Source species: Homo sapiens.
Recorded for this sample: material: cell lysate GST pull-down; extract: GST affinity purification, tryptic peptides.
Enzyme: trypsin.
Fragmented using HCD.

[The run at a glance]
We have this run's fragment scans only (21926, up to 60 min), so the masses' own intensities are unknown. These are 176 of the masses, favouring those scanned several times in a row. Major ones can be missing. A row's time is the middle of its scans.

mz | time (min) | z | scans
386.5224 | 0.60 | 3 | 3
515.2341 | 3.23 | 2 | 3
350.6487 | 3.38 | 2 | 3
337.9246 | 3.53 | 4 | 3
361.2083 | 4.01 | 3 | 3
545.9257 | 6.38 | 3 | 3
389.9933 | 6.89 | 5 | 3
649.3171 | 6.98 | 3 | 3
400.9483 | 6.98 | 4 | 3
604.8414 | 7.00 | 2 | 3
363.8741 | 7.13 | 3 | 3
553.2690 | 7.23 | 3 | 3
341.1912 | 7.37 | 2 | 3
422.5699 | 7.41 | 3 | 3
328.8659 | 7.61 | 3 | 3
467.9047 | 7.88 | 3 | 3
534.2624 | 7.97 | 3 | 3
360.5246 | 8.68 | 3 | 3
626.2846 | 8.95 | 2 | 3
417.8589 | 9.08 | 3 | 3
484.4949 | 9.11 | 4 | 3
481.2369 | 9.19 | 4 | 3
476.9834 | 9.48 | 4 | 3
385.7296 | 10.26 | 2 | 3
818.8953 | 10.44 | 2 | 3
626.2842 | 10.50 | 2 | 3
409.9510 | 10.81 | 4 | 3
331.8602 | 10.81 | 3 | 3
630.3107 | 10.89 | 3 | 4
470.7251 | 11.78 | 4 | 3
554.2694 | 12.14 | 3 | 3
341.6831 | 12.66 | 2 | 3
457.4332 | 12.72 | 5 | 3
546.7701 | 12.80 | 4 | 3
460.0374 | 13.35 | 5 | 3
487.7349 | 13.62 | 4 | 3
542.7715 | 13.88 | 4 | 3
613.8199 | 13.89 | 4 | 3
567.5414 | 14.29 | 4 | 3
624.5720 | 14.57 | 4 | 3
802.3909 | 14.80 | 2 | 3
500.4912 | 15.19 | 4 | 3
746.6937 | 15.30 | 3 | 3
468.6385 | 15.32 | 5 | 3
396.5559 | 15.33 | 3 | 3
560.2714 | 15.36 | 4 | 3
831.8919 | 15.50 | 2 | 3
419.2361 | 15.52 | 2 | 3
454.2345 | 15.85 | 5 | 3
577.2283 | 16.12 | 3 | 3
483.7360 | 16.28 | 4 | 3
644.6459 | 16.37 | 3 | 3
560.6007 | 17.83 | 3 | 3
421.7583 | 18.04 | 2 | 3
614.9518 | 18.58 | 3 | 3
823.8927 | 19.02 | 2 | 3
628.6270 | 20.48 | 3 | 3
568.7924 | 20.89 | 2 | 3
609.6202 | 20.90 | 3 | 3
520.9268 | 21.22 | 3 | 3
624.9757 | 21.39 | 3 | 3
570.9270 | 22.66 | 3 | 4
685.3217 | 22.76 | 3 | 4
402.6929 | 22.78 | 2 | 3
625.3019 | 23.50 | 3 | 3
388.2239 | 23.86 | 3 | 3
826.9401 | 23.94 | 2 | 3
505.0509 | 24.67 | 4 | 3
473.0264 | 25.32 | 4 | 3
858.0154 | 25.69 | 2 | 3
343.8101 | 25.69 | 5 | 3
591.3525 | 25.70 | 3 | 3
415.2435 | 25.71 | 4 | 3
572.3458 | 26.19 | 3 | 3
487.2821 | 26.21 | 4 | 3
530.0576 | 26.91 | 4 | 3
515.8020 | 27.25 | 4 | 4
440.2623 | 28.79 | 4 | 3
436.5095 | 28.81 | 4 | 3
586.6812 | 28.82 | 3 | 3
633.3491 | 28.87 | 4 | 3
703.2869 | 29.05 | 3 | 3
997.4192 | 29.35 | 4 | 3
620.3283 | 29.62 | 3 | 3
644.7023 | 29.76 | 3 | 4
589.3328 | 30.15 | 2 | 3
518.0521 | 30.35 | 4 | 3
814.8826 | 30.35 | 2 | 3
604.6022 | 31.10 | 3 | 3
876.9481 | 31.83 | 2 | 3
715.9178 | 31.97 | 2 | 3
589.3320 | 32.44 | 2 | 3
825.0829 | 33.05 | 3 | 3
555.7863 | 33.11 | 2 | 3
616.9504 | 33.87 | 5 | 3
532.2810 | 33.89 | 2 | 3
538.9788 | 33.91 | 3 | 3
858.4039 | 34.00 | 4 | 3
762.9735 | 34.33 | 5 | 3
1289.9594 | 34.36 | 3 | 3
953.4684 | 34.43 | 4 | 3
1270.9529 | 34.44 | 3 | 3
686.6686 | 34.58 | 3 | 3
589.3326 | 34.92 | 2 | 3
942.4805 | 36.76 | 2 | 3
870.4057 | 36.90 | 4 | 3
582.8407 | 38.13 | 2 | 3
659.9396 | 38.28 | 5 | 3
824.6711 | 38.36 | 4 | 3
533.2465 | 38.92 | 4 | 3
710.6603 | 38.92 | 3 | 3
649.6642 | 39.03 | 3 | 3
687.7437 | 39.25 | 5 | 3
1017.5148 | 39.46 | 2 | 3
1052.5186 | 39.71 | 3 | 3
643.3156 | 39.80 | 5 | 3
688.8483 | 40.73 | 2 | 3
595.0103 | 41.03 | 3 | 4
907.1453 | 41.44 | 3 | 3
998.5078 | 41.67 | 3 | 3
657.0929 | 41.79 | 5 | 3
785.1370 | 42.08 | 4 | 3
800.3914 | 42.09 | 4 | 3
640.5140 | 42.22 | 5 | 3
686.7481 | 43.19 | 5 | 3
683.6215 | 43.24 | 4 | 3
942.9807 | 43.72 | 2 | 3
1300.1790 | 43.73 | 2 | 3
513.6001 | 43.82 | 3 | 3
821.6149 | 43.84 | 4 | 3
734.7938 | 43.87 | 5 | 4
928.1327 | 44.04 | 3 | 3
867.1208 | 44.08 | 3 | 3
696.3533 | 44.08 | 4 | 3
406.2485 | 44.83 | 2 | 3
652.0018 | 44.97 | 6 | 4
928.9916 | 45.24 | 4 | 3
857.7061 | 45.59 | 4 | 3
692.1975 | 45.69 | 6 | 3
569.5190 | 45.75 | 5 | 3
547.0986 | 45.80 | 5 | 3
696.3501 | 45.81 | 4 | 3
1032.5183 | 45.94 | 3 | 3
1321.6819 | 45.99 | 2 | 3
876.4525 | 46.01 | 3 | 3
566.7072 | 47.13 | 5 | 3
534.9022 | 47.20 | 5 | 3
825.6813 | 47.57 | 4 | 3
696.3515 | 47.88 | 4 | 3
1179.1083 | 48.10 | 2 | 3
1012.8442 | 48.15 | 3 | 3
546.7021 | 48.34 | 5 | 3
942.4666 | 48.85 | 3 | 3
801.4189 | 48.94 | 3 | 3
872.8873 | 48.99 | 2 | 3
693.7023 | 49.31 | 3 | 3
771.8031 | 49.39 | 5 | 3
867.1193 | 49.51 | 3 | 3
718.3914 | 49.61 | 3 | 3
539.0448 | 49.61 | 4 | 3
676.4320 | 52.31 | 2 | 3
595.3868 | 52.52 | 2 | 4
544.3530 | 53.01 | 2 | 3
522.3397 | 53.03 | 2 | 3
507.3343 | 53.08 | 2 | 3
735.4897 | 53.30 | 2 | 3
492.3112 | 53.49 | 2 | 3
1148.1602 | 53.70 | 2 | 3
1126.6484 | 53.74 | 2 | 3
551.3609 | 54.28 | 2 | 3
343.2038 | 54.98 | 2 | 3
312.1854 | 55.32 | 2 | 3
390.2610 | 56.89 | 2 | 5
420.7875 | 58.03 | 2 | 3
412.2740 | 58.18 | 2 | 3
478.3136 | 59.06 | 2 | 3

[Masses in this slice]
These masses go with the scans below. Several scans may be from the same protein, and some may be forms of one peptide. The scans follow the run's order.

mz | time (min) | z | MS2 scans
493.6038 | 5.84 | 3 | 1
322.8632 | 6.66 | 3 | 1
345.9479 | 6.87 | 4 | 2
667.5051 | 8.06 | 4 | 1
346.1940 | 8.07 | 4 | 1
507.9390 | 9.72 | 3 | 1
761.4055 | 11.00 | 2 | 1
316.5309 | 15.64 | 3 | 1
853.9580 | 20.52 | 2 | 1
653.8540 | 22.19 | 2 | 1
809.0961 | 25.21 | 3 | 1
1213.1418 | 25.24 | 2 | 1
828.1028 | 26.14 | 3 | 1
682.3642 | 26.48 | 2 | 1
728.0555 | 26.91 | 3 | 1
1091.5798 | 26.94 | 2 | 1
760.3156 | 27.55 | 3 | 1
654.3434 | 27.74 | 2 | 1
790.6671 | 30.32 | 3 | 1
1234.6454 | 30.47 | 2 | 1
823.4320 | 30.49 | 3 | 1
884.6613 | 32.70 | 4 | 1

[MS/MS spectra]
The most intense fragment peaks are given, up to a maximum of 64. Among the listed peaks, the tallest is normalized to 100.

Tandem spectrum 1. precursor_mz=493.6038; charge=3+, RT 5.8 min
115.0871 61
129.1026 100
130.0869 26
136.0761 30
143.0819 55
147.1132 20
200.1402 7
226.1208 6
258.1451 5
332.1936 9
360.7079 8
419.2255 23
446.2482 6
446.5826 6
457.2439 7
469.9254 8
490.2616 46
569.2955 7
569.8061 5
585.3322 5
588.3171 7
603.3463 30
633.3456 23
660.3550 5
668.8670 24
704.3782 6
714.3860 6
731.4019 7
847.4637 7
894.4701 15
Assigned peaks: 115.0871 = a2, 129.1026 = y1-H2O, 130.0869 = y1-NH3, 136.0761 = Y immonium, 143.0819 = b2, 147.1132 = y1, 200.1402 = int AK, 258.1451 = y2-NH3, 332.1936 = y3, 419.2255 = y4, 446.2482 = y12+++, 446.5826 = y12+++ M+1, 457.2439 = b5, 469.9254 = y13+++, 490.2616 = y5, 569.2955 = y10++, 585.3322 = b6, 603.3463 = y6, 633.3456 = y11++, 660.3550 = y12-NH3++, 668.8670 = y12++, 704.3782 = y13++, 714.3860 = y7-NH3, 731.4019 = y7, 894.4701 = y8
Sequence: AAAKDKYQLASGQK
Match probability: 0.99

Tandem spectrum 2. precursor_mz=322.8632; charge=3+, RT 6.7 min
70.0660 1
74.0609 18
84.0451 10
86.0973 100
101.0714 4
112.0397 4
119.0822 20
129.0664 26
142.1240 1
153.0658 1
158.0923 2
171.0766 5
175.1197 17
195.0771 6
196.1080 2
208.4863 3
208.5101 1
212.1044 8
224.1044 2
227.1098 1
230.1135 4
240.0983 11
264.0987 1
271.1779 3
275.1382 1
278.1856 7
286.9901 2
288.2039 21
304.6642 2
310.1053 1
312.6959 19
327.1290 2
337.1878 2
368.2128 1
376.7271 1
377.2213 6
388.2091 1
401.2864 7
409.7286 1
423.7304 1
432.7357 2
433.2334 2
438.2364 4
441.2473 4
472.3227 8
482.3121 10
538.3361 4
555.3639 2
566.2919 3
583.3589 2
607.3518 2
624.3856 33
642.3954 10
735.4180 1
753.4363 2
Assigned peaks: 84.0451 = a1, 86.0973 = L/I immonium, 101.0714 = Q immonium, 112.0397 = b1, 158.0923 = y1-NH3, 175.1197 = y1, 212.1044 = a2, 240.0983 = b2, 271.1779 = y2-NH3, 288.2039 = y2, 401.2864 = y3, 566.2919 = b6
Sequence: [Gln->pyro-Glu]-QQGGVILLR
Match probability: 0.45
Close rivals: none of these, 0.55

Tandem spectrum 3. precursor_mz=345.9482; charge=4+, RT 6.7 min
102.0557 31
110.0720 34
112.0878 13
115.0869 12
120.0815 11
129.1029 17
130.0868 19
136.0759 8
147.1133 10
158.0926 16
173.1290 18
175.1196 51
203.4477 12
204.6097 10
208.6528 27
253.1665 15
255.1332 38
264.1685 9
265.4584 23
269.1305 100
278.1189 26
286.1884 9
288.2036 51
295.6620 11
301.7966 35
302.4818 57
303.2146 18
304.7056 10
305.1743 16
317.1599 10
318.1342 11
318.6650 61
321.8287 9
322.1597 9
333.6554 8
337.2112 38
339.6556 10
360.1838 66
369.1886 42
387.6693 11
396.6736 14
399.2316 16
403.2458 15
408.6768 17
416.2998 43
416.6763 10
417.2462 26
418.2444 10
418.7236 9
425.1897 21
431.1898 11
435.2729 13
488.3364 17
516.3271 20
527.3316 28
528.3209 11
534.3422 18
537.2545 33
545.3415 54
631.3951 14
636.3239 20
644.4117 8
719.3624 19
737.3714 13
Assigned peaks: 102.0557 = E immonium, 110.0720 = H immonium, 112.0878 = R-NH3 immonium, 129.1029 = y1-H2O, 130.0868 = y1-NH3, 147.1133 = y1, 204.6097 = b3++, 208.6528 = y3++, 264.1685 = y4-H2O++, 269.1305 = b4++, 286.1884 = y2-NH3, 303.2146 = y2, 318.6650 = b5++, 360.1838 = b6-H2O++, 369.1886 = b6++, 416.2998 = y3, 418.7236 = b7++, 527.3316 = y4-H2O, 528.3209 = y4-NH3, 537.2545 = b4, 545.3415 = y4, 636.3239 = b5, 644.4117 = y5, 719.3624 = b6-H2O, 737.3714 = b6
Sequence: HRNEVTVELRK
Match probability: 0.99

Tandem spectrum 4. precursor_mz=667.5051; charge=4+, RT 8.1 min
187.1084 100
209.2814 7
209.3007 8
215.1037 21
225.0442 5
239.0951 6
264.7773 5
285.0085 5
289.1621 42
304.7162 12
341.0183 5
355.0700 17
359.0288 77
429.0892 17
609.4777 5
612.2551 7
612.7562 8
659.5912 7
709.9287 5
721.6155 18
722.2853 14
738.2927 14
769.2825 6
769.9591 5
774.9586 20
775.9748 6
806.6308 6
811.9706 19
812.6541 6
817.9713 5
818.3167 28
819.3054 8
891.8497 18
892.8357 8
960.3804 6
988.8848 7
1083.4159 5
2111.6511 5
Assigned peaks: 187.1084 = a2, 215.1037 = b2, 289.1621 = y2, 612.2551 = y9++, 612.7562 = y9++ M+1, 659.5912 = y15+++, 721.6155 = y17+++, 738.2927 = y11++, 774.9586 = y18+++, 817.9713 = y19+++, 818.3167 = y12++, 891.8497 = y13++, 960.3804 = y14++, 988.8848 = y15++
Sequence: DVEC[Carbamidomethyl]GEGHFC[Carbamidomethyl]HDNQTC[Carbamidomethyl]C[Carbamidomethyl]RDNR isolated at M+1
Match probability: 0.99

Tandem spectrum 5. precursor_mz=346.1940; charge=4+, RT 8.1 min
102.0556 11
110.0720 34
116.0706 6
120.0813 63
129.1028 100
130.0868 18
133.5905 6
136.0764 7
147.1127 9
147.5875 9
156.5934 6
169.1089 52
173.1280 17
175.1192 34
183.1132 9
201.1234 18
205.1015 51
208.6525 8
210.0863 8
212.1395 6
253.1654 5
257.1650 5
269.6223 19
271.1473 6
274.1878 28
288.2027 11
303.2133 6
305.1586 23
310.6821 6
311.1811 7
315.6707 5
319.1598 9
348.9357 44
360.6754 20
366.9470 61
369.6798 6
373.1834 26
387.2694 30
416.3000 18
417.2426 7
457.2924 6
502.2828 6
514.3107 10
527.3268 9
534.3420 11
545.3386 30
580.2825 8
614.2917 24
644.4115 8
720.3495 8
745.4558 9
Against scan 3, the neutral mass is about 0.98 Da heavier. Recurring here: scan 3's y1, y2, y3, y3++, y4 and y5. Moved by the same mass, divided by the ion's charge: scan 3's b3++ to 205.1015, b4++ to 269.6223, b5++ to 319.1598, b6++ to 369.6798.
Assigned peaks: 102.0556 = E immonium, 110.0720 = H immonium, 129.1028 = y1-H2O, 130.0868 = y1-NH3, 147.1127 = y1, 147.5875 = b2++, 205.1015 = b3++, 208.6525 = y3++, 269.6223 = b4++, 303.2133 = y2, 319.1598 = b5++, 360.6754 = b6-H2O++, 369.6798 = b6++, 416.3000 = y3, 527.3268 = y4-H2O, 545.3386 = y4, 644.4115 = y5, 720.3495 = b6-H2O, 745.4558 = y6
Sequence: HRN[Deamidated]EVTVELRK
Match probability: 0.98

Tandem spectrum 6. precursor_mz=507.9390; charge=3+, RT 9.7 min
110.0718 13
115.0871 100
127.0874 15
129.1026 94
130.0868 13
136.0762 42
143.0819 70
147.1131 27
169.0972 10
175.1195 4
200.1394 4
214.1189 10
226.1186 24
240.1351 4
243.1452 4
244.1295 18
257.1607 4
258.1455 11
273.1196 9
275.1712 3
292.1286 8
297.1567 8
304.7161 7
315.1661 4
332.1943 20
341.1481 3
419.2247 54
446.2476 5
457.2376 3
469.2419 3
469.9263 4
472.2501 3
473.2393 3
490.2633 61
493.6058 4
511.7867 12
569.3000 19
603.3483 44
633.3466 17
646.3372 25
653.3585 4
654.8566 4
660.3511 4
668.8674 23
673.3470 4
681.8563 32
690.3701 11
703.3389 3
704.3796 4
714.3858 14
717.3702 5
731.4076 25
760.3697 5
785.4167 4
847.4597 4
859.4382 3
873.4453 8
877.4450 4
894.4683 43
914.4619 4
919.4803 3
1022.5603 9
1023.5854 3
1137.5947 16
Relative to scan 1, this peptide measures about 43.01 Da heavier. The peaks in common include that scan's y1, y3, y4, y5, y6, y7, y8 and y10++. Shifted by that mass, divided by the ion's charge: that scan's y11++ to 654.8566, y12++ to 690.3701.
Assigned peaks: 115.0871 = a2, 129.1026 = y1-H2O, 130.0868 = y1-NH3, 136.0762 = Y immonium, 143.0819 = b2, 147.1131 = y1, 214.1189 = b3, 243.1452 = int AK[Carbamyl], 244.1295 = int DK, 257.1607 = y2-H2O, 258.1455 = y2-NH3, 273.1196 = int SGQ, 275.1712 = y2, 292.1286 = int YQ, 315.1661 = y3-NH3, 332.1943 = y3, 419.2247 = y4, 472.2501 = y5-H2O, 473.2393 = y5-NH3, 490.2633 = y5, 511.7867 = y9++, 569.3000 = y10++, 603.3483 = y6, 646.3372 = y11-NH3++, 654.8566 = y11++, 681.8563 = y12-NH3++, 690.3701 = y12++, 714.3858 = y7-NH3, 717.3702 = y13-NH3++, 731.4076 = y7, 877.4450 = y8-NH3, 894.4683 = y8, 1022.5603 = y9, 1137.5947 = y10
Sequence: AAAK[Carbamyl]DKYQLASGQK
Match probability: 0.90

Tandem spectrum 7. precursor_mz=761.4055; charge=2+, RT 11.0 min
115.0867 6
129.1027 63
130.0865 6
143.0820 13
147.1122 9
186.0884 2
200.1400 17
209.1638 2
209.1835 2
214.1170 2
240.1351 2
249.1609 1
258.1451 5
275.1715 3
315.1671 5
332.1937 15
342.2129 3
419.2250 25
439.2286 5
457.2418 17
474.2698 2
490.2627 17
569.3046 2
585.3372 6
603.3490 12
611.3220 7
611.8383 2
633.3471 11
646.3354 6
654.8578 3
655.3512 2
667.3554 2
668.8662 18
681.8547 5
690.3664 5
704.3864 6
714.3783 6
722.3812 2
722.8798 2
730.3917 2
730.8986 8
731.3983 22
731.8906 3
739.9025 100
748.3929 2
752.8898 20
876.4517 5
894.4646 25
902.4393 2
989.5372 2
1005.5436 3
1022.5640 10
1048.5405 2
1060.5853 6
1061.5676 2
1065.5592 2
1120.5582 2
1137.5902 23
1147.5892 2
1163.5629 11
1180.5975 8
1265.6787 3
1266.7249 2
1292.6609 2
The same neutral mass as scan 6, in a different charge state. A modification may sit on another residue here, which would move the fragments between the two sites. The peaks in common include scan 6's y3, y4, y5, y6, y7, y8, y11++ and y12++.
Assigned peaks: 115.0867 = a2, 129.1027 = y1-H2O, 130.0865 = y1-NH3, 143.0820 = b2, 147.1122 = y1, 186.0884 = int GQ, 200.1400 = int AK, 214.1170 = b3, 258.1451 = y2-NH3, 275.1715 = y2, 315.1671 = y3-NH3, 332.1937 = y3, 342.2129 = b4, 419.2250 = y4, 439.2286 = b5-H2O, 457.2418 = b5, 490.2627 = y5, 585.3372 = y6-H2O, 603.3490 = y6, 611.3220 = b6-NH3, 646.3354 = y11-NH3++, 654.8578 = y11++, 681.8547 = y12-NH3++, 690.3664 = y12++, 714.3783 = y7-NH3, 731.3983 = y7, 752.8898 = parent-NH3++, 876.4517 = y8-H2O, 894.4646 = y8, 902.4393 = b8-NH3, 1048.5405 = y9-NH3, 1065.5592 = y9, 1163.5629 = y10-NH3, 1180.5975 = y10
Sequence: AAAKDK[Carbamyl]YQLASGQK
Match probability: 0.80
Close rivals: [Carbamyl]-AAAKDKYQLASGQK, 0.10
The fragments leave the site open.

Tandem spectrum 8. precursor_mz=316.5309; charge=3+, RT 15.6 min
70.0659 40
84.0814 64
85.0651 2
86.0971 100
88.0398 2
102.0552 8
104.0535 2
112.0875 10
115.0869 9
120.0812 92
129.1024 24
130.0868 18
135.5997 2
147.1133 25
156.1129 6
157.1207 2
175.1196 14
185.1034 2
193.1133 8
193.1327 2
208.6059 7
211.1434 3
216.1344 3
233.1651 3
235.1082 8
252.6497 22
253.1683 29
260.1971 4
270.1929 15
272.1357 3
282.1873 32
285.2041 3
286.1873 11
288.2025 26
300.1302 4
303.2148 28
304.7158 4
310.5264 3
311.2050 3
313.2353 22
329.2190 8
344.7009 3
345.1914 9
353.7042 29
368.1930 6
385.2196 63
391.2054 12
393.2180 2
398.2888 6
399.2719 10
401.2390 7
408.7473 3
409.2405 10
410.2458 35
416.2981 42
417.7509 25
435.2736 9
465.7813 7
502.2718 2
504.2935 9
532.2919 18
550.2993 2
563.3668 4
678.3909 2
Assigned peaks: 84.0814 = K-NH3 immonium, 86.0971 = L/I immonium, 88.0398 = a1, 112.0875 = R-NH3 immonium, 120.0812 = F immonium, 129.1024 = y1-H2O, 130.0868 = y1-NH3, 147.1133 = y1, 193.1133 = b3++, 260.1971 = y2, 270.1929 = int LR, 282.1873 = y4++, 310.5264 = parent-H2O+++, 344.7009 = b5++, 368.1930 = b3-NH3, 385.2196 = b3, 398.2888 = y3-H2O, 399.2719 = y3-NH3, 401.2390 = b6++, 416.2981 = y3, 504.2935 = a4, 532.2919 = b4, 563.3668 = y4
Sequence: DLRFRLK
Match probability: 0.40
Close rivals: DLRFRIK, 0.40; none of these, 0.20
These differ only by I and L, which have the same mass.

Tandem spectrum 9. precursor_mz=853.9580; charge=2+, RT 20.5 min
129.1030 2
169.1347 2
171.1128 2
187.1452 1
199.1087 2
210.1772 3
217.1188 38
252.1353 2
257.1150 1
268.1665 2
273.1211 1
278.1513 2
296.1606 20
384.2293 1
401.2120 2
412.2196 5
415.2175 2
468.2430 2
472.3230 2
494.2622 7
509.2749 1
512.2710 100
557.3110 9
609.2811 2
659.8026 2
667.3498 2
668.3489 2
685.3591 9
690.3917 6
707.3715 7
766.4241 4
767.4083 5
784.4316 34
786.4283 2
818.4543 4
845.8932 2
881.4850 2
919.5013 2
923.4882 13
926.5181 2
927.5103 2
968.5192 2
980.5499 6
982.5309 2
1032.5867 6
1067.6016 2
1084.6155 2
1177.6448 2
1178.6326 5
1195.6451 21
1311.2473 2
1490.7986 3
Assigned peaks: 199.1087 = y2-H2O, 217.1188 = y2, 273.1211 = b3, 278.1513 = int PPT-H2O, 296.1606 = int PPT, 401.2120 = b4, 412.2196 = int PVSQ, 415.2175 = y4, 494.2622 = y5-H2O, 509.2749 = int PVSQP, 512.2710 = y5, 557.3110 = b6, 667.3498 = b7-H2O, 668.3489 = b7-NH3, 685.3591 = b7, 766.4241 = b8-H2O, 767.4083 = b8-NH3, 784.4316 = b8, 881.4850 = b9, 923.4882 = y9, 980.5499 = b10, 1067.6016 = b11, 1177.6448 = b12-H2O, 1178.6326 = b12-NH3, 1195.6451 = b12, 1490.7986 = b15
Sequence: SGQKGVQVPVSQPPTPT
Match probability: 0.99

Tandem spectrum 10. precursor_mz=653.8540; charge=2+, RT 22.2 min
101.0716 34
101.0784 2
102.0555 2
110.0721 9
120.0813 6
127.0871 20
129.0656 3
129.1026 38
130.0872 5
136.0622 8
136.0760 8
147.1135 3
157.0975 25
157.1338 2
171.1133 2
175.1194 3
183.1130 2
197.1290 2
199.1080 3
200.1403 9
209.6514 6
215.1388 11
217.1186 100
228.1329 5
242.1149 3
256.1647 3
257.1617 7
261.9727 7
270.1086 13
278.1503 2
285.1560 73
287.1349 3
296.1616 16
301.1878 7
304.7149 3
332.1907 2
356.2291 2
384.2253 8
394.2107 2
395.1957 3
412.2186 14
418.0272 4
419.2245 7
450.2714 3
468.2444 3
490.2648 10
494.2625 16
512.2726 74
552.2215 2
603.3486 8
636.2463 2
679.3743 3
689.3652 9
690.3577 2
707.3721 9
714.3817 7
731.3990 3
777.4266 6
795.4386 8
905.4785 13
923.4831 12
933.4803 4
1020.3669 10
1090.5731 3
Relative to scan 9, this peptide measures about 400.21 Da lighter. Shared peaks include that scan's y2, y5 and y9. Moved by the same mass: that scan's b6 to 157.0975 (b2 here), b7 to 285.1560 (b3 here), b8 to 384.2253 (b4 here), b12 to 795.4386 (b8 here).
Assigned peaks: 101.0716 = Q immonium, 102.0555 = y1-H2O, 129.1026 = a2, 157.0975 = b2, 197.1290 = int VP, 199.1080 = y2-H2O, 200.1403 = int VQ-CO, 217.1186 = y2, 228.1329 = int VQ, 257.1617 = a3, 278.1503 = int PPT-H2O, 285.1560 = b3, 296.1616 = int PPT, 356.2291 = a4, 384.2253 = b4, 412.2186 = int PVSQ, 494.2625 = y5-H2O, 512.2726 = y5, 777.4266 = b8-H2O, 795.4386 = b8, 905.4785 = y9-H2O, 923.4831 = y9
Sequence: GVQVPVSQPPTPT
Match probability: 0.90

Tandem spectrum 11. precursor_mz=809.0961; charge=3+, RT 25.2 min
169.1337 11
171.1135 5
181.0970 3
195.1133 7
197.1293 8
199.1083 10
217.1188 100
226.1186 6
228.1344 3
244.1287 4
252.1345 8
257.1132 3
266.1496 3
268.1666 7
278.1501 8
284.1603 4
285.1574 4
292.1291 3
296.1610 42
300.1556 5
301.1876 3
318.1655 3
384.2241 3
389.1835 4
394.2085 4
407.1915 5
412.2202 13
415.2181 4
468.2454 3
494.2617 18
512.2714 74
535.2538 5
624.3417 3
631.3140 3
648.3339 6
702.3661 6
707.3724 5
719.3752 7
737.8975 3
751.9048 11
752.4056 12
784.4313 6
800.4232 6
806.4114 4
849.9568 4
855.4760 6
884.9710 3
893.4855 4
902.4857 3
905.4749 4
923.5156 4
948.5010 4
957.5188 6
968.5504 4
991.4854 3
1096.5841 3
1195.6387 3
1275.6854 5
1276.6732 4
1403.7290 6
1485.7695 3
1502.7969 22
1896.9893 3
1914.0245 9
Compared with scan 9, this peptide measures about 718.37 Da heavier. Shared peaks include that scan's y2, y4 and y5. Shifted by that mass: scan 9's b3 to 991.4854 (b9 here), b6 to 1275.6854 (b12 here), b7 to 1403.7290 (b13 here), b8 to 1502.7969 (b14 here), b12 to 1914.0245 (b18 here).
Assigned peaks: 169.1337 = int VP-CO, 195.1133 = int PP, 197.1293 = int VP, 199.1083 = y2-H2O, 217.1188 = y2, 226.1186 = b2-H2O, 228.1344 = int VQ, 244.1287 = b2, 266.1496 = int PVS-H2O, 278.1501 = int PPT-H2O, 284.1603 = int PVS, 285.1574 = int GVQ, 292.1291 = int YQ, 296.1610 = int PPT, 300.1556 = y3-H2O, 318.1655 = y3, 384.2241 = int GVQV, 389.1835 = b3-H2O, 407.1915 = b3, 412.2202 = int PVSQ, 415.2181 = y4, 494.2617 = y5-H2O, 512.2714 = y5, 535.2538 = b4, 631.3140 = b5-NH3, 648.3339 = b5, 702.3661 = b13++, 719.3752 = b6, 751.9048 = b14++, 752.4056 = b14++ M+1, 800.4232 = b15++, 806.4114 = b7, 849.9568 = b16++, 884.9710 = b17-NH3++, 893.4855 = b17++, 905.4749 = y9-H2O, 948.5010 = b18-H2O++, 957.5188 = b18++, 991.4854 = b9, 1096.5841 = b21-NH3++, 1275.6854 = b12, 1403.7290 = b13, 1485.7695 = b14-NH3, 1502.7969 = b14, 1896.9893 = b18-NH3, 1914.0245 = b18
Sequence: DKYQLASGQKGVQVPVSQPPTPT
Match probability: 0.99

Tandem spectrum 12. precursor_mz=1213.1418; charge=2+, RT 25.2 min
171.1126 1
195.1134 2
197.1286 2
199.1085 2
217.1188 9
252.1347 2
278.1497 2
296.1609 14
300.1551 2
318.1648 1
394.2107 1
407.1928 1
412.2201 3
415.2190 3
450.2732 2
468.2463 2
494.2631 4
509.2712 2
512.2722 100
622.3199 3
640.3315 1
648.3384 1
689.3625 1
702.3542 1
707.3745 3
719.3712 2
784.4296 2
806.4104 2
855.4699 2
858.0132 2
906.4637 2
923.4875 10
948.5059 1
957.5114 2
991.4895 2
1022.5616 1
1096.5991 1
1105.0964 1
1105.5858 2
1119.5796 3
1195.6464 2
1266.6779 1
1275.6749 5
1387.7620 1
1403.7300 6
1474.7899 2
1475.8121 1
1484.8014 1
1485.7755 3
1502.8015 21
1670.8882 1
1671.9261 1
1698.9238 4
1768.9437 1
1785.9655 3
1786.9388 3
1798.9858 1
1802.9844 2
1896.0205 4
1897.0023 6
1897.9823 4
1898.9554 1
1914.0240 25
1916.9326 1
The same neutral mass as scan 11, at another charge and at about the same time. Shared peaks include scan 11's b13, b14, b18, b18++, y2, y3, y4 and y5.
Assigned peaks: 195.1134 = int PP, 197.1286 = int VP, 199.1085 = y2-H2O, 217.1188 = y2, 278.1497 = int PPT-H2O, 296.1609 = int PPT, 300.1551 = y3-H2O, 318.1648 = y3, 407.1928 = b3, 412.2201 = int PVSQ, 415.2190 = y4, 494.2631 = y5-H2O, 509.2712 = int PVSQP, 512.2722 = y5, 622.3199 = y6-H2O, 640.3315 = y6, 648.3384 = b5, 719.3712 = b6, 806.4104 = b7, 906.4637 = y9-NH3, 923.4875 = y9, 948.5059 = b18-H2O++, 957.5114 = b18++, 991.4895 = b9, 1022.5616 = y10, 1105.0964 = b21++, 1119.5796 = b10, 1275.6749 = b12, 1403.7300 = b13, 1484.8014 = b14-H2O, 1485.7755 = b14-NH3, 1502.8015 = b14, 1698.9238 = b16, 1768.9437 = b17-NH3, 1785.9655 = b17, 1896.0205 = b18-H2O, 1897.0023 = b18-NH3, 1914.0240 = b18
Sequence: DKYQLASGQKGVQVPVSQPPTPT
Match probability: 0.99

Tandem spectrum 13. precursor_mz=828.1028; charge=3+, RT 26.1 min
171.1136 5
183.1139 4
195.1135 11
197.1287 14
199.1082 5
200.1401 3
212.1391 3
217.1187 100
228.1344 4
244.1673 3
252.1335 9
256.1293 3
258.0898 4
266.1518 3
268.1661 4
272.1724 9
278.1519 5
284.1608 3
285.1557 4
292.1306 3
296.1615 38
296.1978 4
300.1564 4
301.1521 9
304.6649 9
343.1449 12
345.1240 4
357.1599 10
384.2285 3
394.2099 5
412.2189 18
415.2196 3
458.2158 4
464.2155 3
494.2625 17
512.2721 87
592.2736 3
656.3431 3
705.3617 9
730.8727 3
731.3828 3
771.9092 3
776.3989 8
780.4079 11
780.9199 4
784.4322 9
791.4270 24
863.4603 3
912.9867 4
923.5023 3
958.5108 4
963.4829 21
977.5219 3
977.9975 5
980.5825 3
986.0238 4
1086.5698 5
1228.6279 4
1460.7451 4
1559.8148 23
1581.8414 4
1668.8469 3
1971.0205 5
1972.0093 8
Assigned peaks: 195.1135 = int PP, 197.1287 = int VP, 199.1082 = y2-H2O, 200.1401 = int VQ-CO, 217.1187 = y2, 228.1344 = int VQ, 266.1518 = int PVS-H2O, 278.1519 = int PPT-H2O, 284.1608 = int PVS, 285.1557 = int GVQ, 292.1306 = int YQ, 296.1615 = int PPT, 296.1978 = int VPV, 300.1564 = y3-H2O, 301.1521 = b2, 412.2189 = int PVSQ, 415.2196 = y4, 464.2155 = b3, 494.2625 = y5-H2O, 512.2721 = y5, 592.2736 = b4, 705.3617 = b5, 730.8727 = b13++, 771.9092 = b14-NH3++, 776.3989 = b6, 780.4079 = b14++, 912.9867 = b17-H2O++, 977.5219 = b18-NH3++, 986.0238 = b18++, 1460.7451 = b13, 1559.8148 = b14, 1971.0205 = b18, 1972.0093 = b18 M+1
Sequence: [Carbamidomethyl]-DKYQLASGQKGVQVPVSQPPTPT
Match probability: 0.15
Close rivals: DK[Carbamidomethyl]YQLASGQKGVQVPVSQPPTPT, 0.15; D[Carbamidomethyl]KYQLASGQKGVQVPVSQPPTPT, 0.05; none of these, 0.65
The fragments leave the site open.

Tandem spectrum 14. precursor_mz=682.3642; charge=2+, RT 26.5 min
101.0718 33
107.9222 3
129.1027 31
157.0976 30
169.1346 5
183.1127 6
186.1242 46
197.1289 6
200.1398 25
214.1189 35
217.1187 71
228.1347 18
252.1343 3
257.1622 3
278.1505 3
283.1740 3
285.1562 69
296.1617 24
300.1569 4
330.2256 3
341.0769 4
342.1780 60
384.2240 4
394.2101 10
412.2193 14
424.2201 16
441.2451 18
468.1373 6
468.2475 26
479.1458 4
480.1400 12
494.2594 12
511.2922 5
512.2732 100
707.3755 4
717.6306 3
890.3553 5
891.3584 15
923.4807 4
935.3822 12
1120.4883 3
Assigned peaks: 101.0718 = Q immonium, 169.1346 = int VP-CO, 186.1242 = a2, 197.1289 = int VP, 200.1398 = int VQ-CO, 214.1189 = b2, 217.1187 = y2, 228.1347 = int VQ, 278.1505 = int PPT-H2O, 296.1617 = int PPT, 300.1569 = y3-H2O, 342.1780 = b3, 412.2193 = int PVSQ, 424.2201 = b4-NH3, 441.2451 = b4, 494.2594 = y5-H2O, 512.2732 = y5, 707.3755 = b7-NH3, 923.4807 = y9
Sequence: [Carbamidomethyl]-GVQVPVSQPPTPT
Match probability: 0.35
Close rivals: none of these, 0.65

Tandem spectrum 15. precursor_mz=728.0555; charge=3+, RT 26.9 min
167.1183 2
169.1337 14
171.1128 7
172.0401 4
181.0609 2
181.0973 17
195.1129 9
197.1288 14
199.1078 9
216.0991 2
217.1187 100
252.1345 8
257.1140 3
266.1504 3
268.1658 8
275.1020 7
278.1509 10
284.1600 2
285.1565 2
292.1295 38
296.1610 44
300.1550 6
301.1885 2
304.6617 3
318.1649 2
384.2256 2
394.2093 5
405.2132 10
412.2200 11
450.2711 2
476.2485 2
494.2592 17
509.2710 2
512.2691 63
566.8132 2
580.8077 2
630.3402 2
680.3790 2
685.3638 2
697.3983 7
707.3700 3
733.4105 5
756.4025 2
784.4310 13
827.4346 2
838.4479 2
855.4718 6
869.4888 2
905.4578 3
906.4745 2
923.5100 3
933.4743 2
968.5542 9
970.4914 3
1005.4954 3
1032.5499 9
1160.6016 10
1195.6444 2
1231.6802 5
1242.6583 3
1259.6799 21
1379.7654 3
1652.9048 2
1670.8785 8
Compared with scan 11, the neutral mass is about 243.12 Da lighter. Recurring here: that scan's y2, y3 and y5. Shifted by that mass: that scan's b4 to 292.1295 (b2 here), b5 to 405.2132 (b3 here), b6 to 476.2485 (b4 here), b12 to 1032.5499 (b10 here), b13 to 1160.6016 (b11 here).
Assigned peaks: 167.1183 = int PP-CO, 169.1337 = int VP-CO, 195.1129 = int PP, 197.1288 = int VP, 199.1078 = y2-H2O, 216.0991 = int SQ, 217.1187 = y2, 266.1504 = int PVS-H2O, 275.1020 = b2-NH3, 278.1509 = int PPT-H2O, 284.1600 = int PVS, 285.1565 = int GVQ, 292.1295 = b2, 296.1610 = int PPT, 300.1550 = y3-H2O, 318.1649 = y3, 384.2256 = int GVQV, 405.2132 = b3, 412.2200 = int PVSQ, 476.2485 = b4, 494.2592 = y5-H2O, 509.2710 = int PVSQP, 512.2691 = y5, 580.8077 = b11++, 630.3402 = b12++, 827.4346 = b16-NH3++, 905.4578 = y9-H2O, 933.4743 = b9, 1032.5499 = b10, 1160.6016 = b11, 1231.6802 = y12-H2O, 1242.6583 = b12-NH3, 1259.6799 = b12, 1670.8785 = b16
Sequence: YQLASGQKGVQVPVSQPPTPT
Match probability: 0.99

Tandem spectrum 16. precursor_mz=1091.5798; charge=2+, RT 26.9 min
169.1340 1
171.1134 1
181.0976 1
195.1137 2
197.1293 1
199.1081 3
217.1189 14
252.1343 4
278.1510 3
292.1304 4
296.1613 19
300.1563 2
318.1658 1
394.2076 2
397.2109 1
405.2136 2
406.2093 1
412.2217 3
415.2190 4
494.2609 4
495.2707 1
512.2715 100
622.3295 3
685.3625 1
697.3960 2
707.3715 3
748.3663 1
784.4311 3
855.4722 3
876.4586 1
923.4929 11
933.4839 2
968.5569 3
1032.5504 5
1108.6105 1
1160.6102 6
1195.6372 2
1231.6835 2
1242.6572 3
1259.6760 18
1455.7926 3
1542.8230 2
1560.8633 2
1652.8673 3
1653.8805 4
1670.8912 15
The same neutral mass as scan 15, at another charge and at about the same time. Shared peaks include that scan's b9, b10, b11, b12, b16, y2, y3 and y5.
Assigned peaks: 169.1340 = int VP-CO, 195.1137 = int PP, 197.1293 = int VP, 199.1081 = y2-H2O, 217.1189 = y2, 278.1510 = int PPT-H2O, 292.1304 = b2, 296.1613 = int PPT, 300.1563 = y3-H2O, 318.1658 = y3, 397.2109 = y4-H2O, 405.2136 = b3, 412.2217 = int PVSQ, 415.2190 = y4, 494.2609 = y5-H2O, 512.2715 = y5, 748.3663 = b7, 876.4586 = b8, 923.4929 = y9, 933.4839 = b9, 1032.5504 = b10, 1160.6102 = b11, 1231.6835 = y12-H2O, 1242.6572 = b12-NH3, 1259.6760 = b12, 1455.7926 = b14, 1542.8230 = b15, 1652.8673 = b16-H2O, 1653.8805 = b16-NH3, 1670.8912 = b16
Sequence: YQLASGQKGVQVPVSQPPTPT
Match probability: 0.99

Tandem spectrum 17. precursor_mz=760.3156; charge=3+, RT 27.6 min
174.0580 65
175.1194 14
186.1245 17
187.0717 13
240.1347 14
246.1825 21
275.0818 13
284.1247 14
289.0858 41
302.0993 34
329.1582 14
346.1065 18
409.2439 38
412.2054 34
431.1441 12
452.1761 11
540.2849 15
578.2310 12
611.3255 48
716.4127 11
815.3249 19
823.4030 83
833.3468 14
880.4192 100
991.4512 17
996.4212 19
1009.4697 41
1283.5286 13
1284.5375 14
Assigned peaks: 174.0580 = b1, 187.0717 = int GE, 246.1825 = y2, 275.0818 = int GGC[Carbamidomethyl], 284.1247 = int EGP, 289.0858 = b2, 302.0993 = int DGE, 346.1065 = b3, 409.2439 = y3, 412.2054 = y7++, 431.1441 = int DGEE, 540.2849 = y4, 578.2310 = int PDAMY, 611.3255 = y5, 815.3249 = b7-H2O, 823.4030 = y7, 833.3468 = b7, 880.4192 = y8, 991.4512 = y9-H2O, 1009.4697 = y9, 1283.5286 = y12, 1284.5375 = y12 M+1
Sequence: [Acetyl]-MDGEEKTYGGC[Carbamidomethyl]EGPDAMYVK
Match probability: 0.99

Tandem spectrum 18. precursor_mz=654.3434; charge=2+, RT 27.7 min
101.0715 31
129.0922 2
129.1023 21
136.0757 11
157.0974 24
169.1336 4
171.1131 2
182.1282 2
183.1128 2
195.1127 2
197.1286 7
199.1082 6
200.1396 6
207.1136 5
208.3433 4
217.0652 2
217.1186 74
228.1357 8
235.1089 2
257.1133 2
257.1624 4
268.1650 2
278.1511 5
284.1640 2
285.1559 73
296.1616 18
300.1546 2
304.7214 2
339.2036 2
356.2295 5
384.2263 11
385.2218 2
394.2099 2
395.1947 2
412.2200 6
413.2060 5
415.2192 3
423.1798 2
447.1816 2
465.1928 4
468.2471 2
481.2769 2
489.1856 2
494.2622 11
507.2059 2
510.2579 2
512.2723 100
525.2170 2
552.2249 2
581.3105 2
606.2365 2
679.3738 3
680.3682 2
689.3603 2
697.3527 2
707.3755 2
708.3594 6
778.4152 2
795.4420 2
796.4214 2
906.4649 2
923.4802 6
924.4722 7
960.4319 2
Compared with scan 10, this peptide measures about 0.98 Da heavier. Shared peaks include scan 10's b2, b3, b4, y2 and y5. Shifted by that mass: that scan's b8 to 796.4214, y9 to 924.4722.
Assigned peaks: 101.0715 = Q immonium, 129.1023 = a2, 157.0974 = b2, 169.1336 = int VP-CO, 195.1127 = int PP, 197.1286 = int VP, 199.1082 = y2-H2O, 200.1396 = int VQ-CO, 217.1186 = y2, 228.1357 = int VQ, 257.1624 = a3, 278.1511 = int PPT-H2O, 285.1559 = b3, 296.1616 = int PPT, 300.1546 = y3-H2O, 356.2295 = a4, 384.2263 = b4, 413.2060 = int PVSQ[Deamidated], 415.2192 = y4, 481.2769 = b5, 494.2622 = y5-H2O, 510.2579 = int PVSQ[Deamidated]P, 512.2723 = y5, 778.4152 = b8-H2O, 796.4214 = b8, 906.4649 = y9-H2O, 924.4722 = y9
Sequence: GVQVPVSQ[Deamidated]PPTPT
Match probability: 0.95

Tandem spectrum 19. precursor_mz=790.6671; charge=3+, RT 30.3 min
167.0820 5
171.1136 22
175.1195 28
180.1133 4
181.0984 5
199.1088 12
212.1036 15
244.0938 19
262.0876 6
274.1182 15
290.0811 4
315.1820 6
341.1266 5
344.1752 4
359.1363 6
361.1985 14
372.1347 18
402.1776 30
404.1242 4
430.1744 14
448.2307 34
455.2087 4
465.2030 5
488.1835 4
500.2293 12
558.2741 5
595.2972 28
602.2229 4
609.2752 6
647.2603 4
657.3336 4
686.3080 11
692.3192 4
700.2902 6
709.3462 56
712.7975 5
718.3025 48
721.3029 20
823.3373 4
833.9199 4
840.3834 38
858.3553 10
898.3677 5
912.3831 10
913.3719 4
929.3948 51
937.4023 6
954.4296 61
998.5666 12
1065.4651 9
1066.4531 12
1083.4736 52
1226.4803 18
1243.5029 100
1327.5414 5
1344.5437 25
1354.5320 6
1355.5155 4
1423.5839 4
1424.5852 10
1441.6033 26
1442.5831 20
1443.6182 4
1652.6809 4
Assigned peaks: 171.1136 = int PT-CO, 175.1195 = y1, 181.0984 = int PT-H2O, 199.1088 = int PT, 212.1036 = int PN, 244.0938 = b3, 262.0876 = int TC[Carbamidomethyl], 274.1182 = int SW, 290.0811 = int C[Carbamidomethyl]E, 315.1820 = int WK, 344.1752 = y2-NH3, 359.1363 = int GDW, 361.1985 = y2, 372.1347 = int C[Carbamidomethyl]PN, 402.1776 = a4, 404.1242 = int C[Carbamidomethyl]EN, 430.1744 = b4, 448.2307 = y3, 465.2030 = b8++, 488.1835 = int PTC[Carbamidomethyl]E, 500.2293 = int KC[Carbamidomethyl]PN, 558.2741 = b5, 595.2972 = y4, 602.2229 = int PTC[Carbamidomethyl]EN, 692.3192 = y5-NH3, 700.2902 = b6-H2O, 709.3462 = y5, 712.7975 = y11-NH3++, 718.3025 = b6, 721.3029 = y11++, 840.3834 = y6, 898.3677 = y14-NH3++, 912.3831 = b8-NH3, 929.3948 = b8, 937.4023 = y7-NH3, 954.4296 = y7, 1065.4651 = y8-H2O, 1066.4531 = y8-NH3, 1083.4736 = y8, 1226.4803 = y9-NH3, 1243.5029 = y9, 1327.5414 = y10-NH3, 1344.5437 = y10, 1423.5839 = y11-H2O, 1424.5852 = y11-NH3, 1441.6033 = y11, 1652.6809 = y13
Sequence: AGDWKC[Carbamidomethyl]PNPTC[Carbamidomethyl]ENMNFSWR
Match probability: 0.99

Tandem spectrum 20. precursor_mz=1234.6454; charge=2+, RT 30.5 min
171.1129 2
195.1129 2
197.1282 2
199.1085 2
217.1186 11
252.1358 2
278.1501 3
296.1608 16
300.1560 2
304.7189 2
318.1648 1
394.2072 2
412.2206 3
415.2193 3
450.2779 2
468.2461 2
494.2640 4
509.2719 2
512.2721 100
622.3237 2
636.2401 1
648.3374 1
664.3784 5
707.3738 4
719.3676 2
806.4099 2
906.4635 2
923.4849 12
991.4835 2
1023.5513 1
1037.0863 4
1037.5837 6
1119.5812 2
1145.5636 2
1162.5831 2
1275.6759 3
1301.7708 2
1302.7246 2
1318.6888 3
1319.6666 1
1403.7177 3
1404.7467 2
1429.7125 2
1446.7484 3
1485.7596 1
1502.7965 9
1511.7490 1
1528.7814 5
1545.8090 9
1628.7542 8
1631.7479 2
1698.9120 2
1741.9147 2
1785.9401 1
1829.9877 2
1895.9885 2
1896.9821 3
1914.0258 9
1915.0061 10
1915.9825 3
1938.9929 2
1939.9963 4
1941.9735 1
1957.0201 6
Relative to scan 12, the neutral mass is about 43.01 Da heavier. Recurring here: that scan's b6, b7, b9, y2, y3, y4, y5 and y9. Moved by the same mass: scan 12's b10 to 1162.5831, b12 to 1318.6888, b13 to 1446.7484, b14 to 1545.8090, b16 to 1741.9147.
Assigned peaks: 195.1129 = int PP, 197.1282 = int VP, 199.1085 = y2-H2O, 217.1186 = y2, 278.1501 = int PPT-H2O, 296.1608 = int PPT, 300.1560 = y3-H2O, 318.1648 = y3, 412.2206 = int PVSQ, 415.2193 = y4, 494.2640 = y5-H2O, 509.2719 = int PVSQP, 512.2721 = y5, 622.3237 = y6-H2O, 648.3374 = b5, 719.3676 = b6, 806.4099 = b7, 906.4635 = y9-NH3, 923.4849 = y9, 991.4835 = b9, 1145.5636 = b10-NH3, 1162.5831 = b10, 1318.6888 = b12, 1429.7125 = b13-NH3, 1446.7484 = b13, 1528.7814 = b14-NH3, 1545.8090 = b14, 1741.9147 = b16, 1938.9929 = b18-H2O, 1939.9963 = b18-NH3, 1957.0201 = b18
Sequence: DKYQLASGQK[Carbamyl]GVQVPVSQPPTPT
Match probability: 0.90

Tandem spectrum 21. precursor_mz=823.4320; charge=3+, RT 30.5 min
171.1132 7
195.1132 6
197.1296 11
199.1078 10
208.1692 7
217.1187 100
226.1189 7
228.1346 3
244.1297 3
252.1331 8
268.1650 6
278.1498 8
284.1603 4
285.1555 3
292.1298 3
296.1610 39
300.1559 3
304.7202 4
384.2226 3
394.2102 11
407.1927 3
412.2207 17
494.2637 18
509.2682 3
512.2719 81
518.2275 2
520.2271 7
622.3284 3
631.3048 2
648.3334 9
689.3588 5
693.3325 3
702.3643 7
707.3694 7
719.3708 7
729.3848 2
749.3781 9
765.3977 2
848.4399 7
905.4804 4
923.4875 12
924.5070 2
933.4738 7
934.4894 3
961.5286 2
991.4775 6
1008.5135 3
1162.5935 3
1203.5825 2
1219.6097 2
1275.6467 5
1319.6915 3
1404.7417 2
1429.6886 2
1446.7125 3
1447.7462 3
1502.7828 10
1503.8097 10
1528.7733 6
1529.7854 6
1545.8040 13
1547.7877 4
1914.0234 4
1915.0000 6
Same neutral mass as scan 20, in a different charge state and at about the same time. The peaks in common include scan 20's b5, b6, b9, b10, b14, y2, y5 and y9.
Assigned peaks: 195.1132 = int PP, 197.1296 = int VP, 199.1078 = y2-H2O, 217.1187 = y2, 226.1189 = b2-H2O, 228.1346 = int VQ, 244.1297 = b2, 278.1498 = int PPT-H2O, 284.1603 = int PVS, 285.1555 = int GVQ, 292.1298 = int YQ, 296.1610 = int PPT, 300.1559 = y3-H2O, 384.2226 = int GVQV, 407.1927 = b3, 412.2207 = int PVSQ, 494.2637 = y5-H2O, 512.2719 = y5, 518.2275 = b4-NH3, 622.3284 = y6-H2O, 631.3048 = b5-NH3, 648.3334 = b5, 719.3708 = b6, 905.4804 = y9-H2O, 923.4875 = y9, 991.4775 = b9, 1162.5935 = b10, 1219.6097 = b11, 1429.6886 = b13-NH3, 1528.7733 = b14-NH3, 1529.7854 = b14-NH3 M+1, 1545.8040 = b14
Sequence: DKYQLASGQK[Carbamyl]GVQVPVSQPPTPT
Match probability: 0.90

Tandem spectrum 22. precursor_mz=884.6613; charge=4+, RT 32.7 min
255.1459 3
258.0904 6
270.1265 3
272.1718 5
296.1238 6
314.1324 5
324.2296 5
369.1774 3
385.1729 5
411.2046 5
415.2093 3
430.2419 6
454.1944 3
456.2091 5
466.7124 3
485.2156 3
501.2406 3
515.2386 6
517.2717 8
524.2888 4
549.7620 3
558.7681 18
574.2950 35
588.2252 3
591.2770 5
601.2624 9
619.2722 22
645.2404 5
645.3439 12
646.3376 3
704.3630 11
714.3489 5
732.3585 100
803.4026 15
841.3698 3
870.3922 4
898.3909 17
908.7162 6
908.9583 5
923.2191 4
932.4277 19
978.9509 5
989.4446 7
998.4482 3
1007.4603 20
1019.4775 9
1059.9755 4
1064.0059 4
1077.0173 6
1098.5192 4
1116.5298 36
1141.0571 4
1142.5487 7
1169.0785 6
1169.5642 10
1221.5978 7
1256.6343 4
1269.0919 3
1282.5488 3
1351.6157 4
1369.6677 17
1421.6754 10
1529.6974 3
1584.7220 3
Assigned peaks: no assignments
Sequence: no reliable match

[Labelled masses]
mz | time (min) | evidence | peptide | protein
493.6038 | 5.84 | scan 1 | AAAKDKYQLASGQK | EGLN2
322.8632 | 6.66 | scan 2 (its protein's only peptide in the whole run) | [Gln->pyro-Glu]-QQGGVILLR (only a guess) | CAPRIN2 (or a close relative), if the peptide is right (rests on one peptide)
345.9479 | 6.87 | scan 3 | HRNEVTVELRK | KPNA3
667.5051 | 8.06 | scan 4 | DVEC[Carbamidomethyl]GEGHFC[Carbamidomethyl]HDNQTC[Carbamidomethyl]C[Carbamidomethyl]RDNR isolated at M+1 | GRN
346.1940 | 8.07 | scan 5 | HRN[Deamidated]EVTVELRK | KPNA3
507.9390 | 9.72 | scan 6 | AAAK[Carbamyl]DKYQLASGQK | EGLN2
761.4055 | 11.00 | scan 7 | AAAKDK[Carbamyl]YQLASGQK (site uncertain) | EGLN2
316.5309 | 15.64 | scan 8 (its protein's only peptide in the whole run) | DLRFRLK (I or L uncertain) | DNAJB11 (or a close relative) (rests on one peptide)
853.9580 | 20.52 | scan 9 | SGQKGVQVPVSQPPTPT | EGLN2
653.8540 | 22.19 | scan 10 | GVQVPVSQPPTPT | EGLN2
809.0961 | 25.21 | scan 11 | DKYQLASGQKGVQVPVSQPPTPT | EGLN2
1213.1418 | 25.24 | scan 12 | DKYQLASGQKGVQVPVSQPPTPT | EGLN2
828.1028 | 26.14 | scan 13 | [Carbamidomethyl]-DKYQLASGQKGVQVPVSQPPTPT (only a guess) | EGLN2, if the peptide is right
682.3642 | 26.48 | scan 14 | [Carbamidomethyl]-GVQVPVSQPPTPT (only a guess) | EGLN2, if the peptide is right
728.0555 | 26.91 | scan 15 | YQLASGQKGVQVPVSQPPTPT | EGLN2
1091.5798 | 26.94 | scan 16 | YQLASGQKGVQVPVSQPPTPT | EGLN2
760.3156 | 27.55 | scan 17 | [Acetyl]-MDGEEKTYGGC[Carbamidomethyl]EGPDAMYVK | ELOC
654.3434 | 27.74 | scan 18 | GVQVPVSQ[Deamidated]PPTPT | EGLN2
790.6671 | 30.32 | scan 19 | AGDWKC[Carbamidomethyl]PNPTC[Carbamidomethyl]ENMNFSWR | FUS
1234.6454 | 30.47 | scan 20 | DKYQLASGQK[Carbamyl]GVQVPVSQPPTPT | EGLN2
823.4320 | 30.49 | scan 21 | DKYQLASGQK[Carbamyl]GVQVPVSQPPTPT | EGLN2
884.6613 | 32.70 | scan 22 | unlabelled | -

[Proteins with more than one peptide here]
- Scans 1, 6, 7, 9, 10, 11, 12, 15, 16, 18, 20 and 21: 5 peptides of Prolyl hydroxylase EGLN2 (EGLN2, Q96KS0). These scans cover residues 381-407 of its 407 residues. Scans 13 and 14 may belong here too.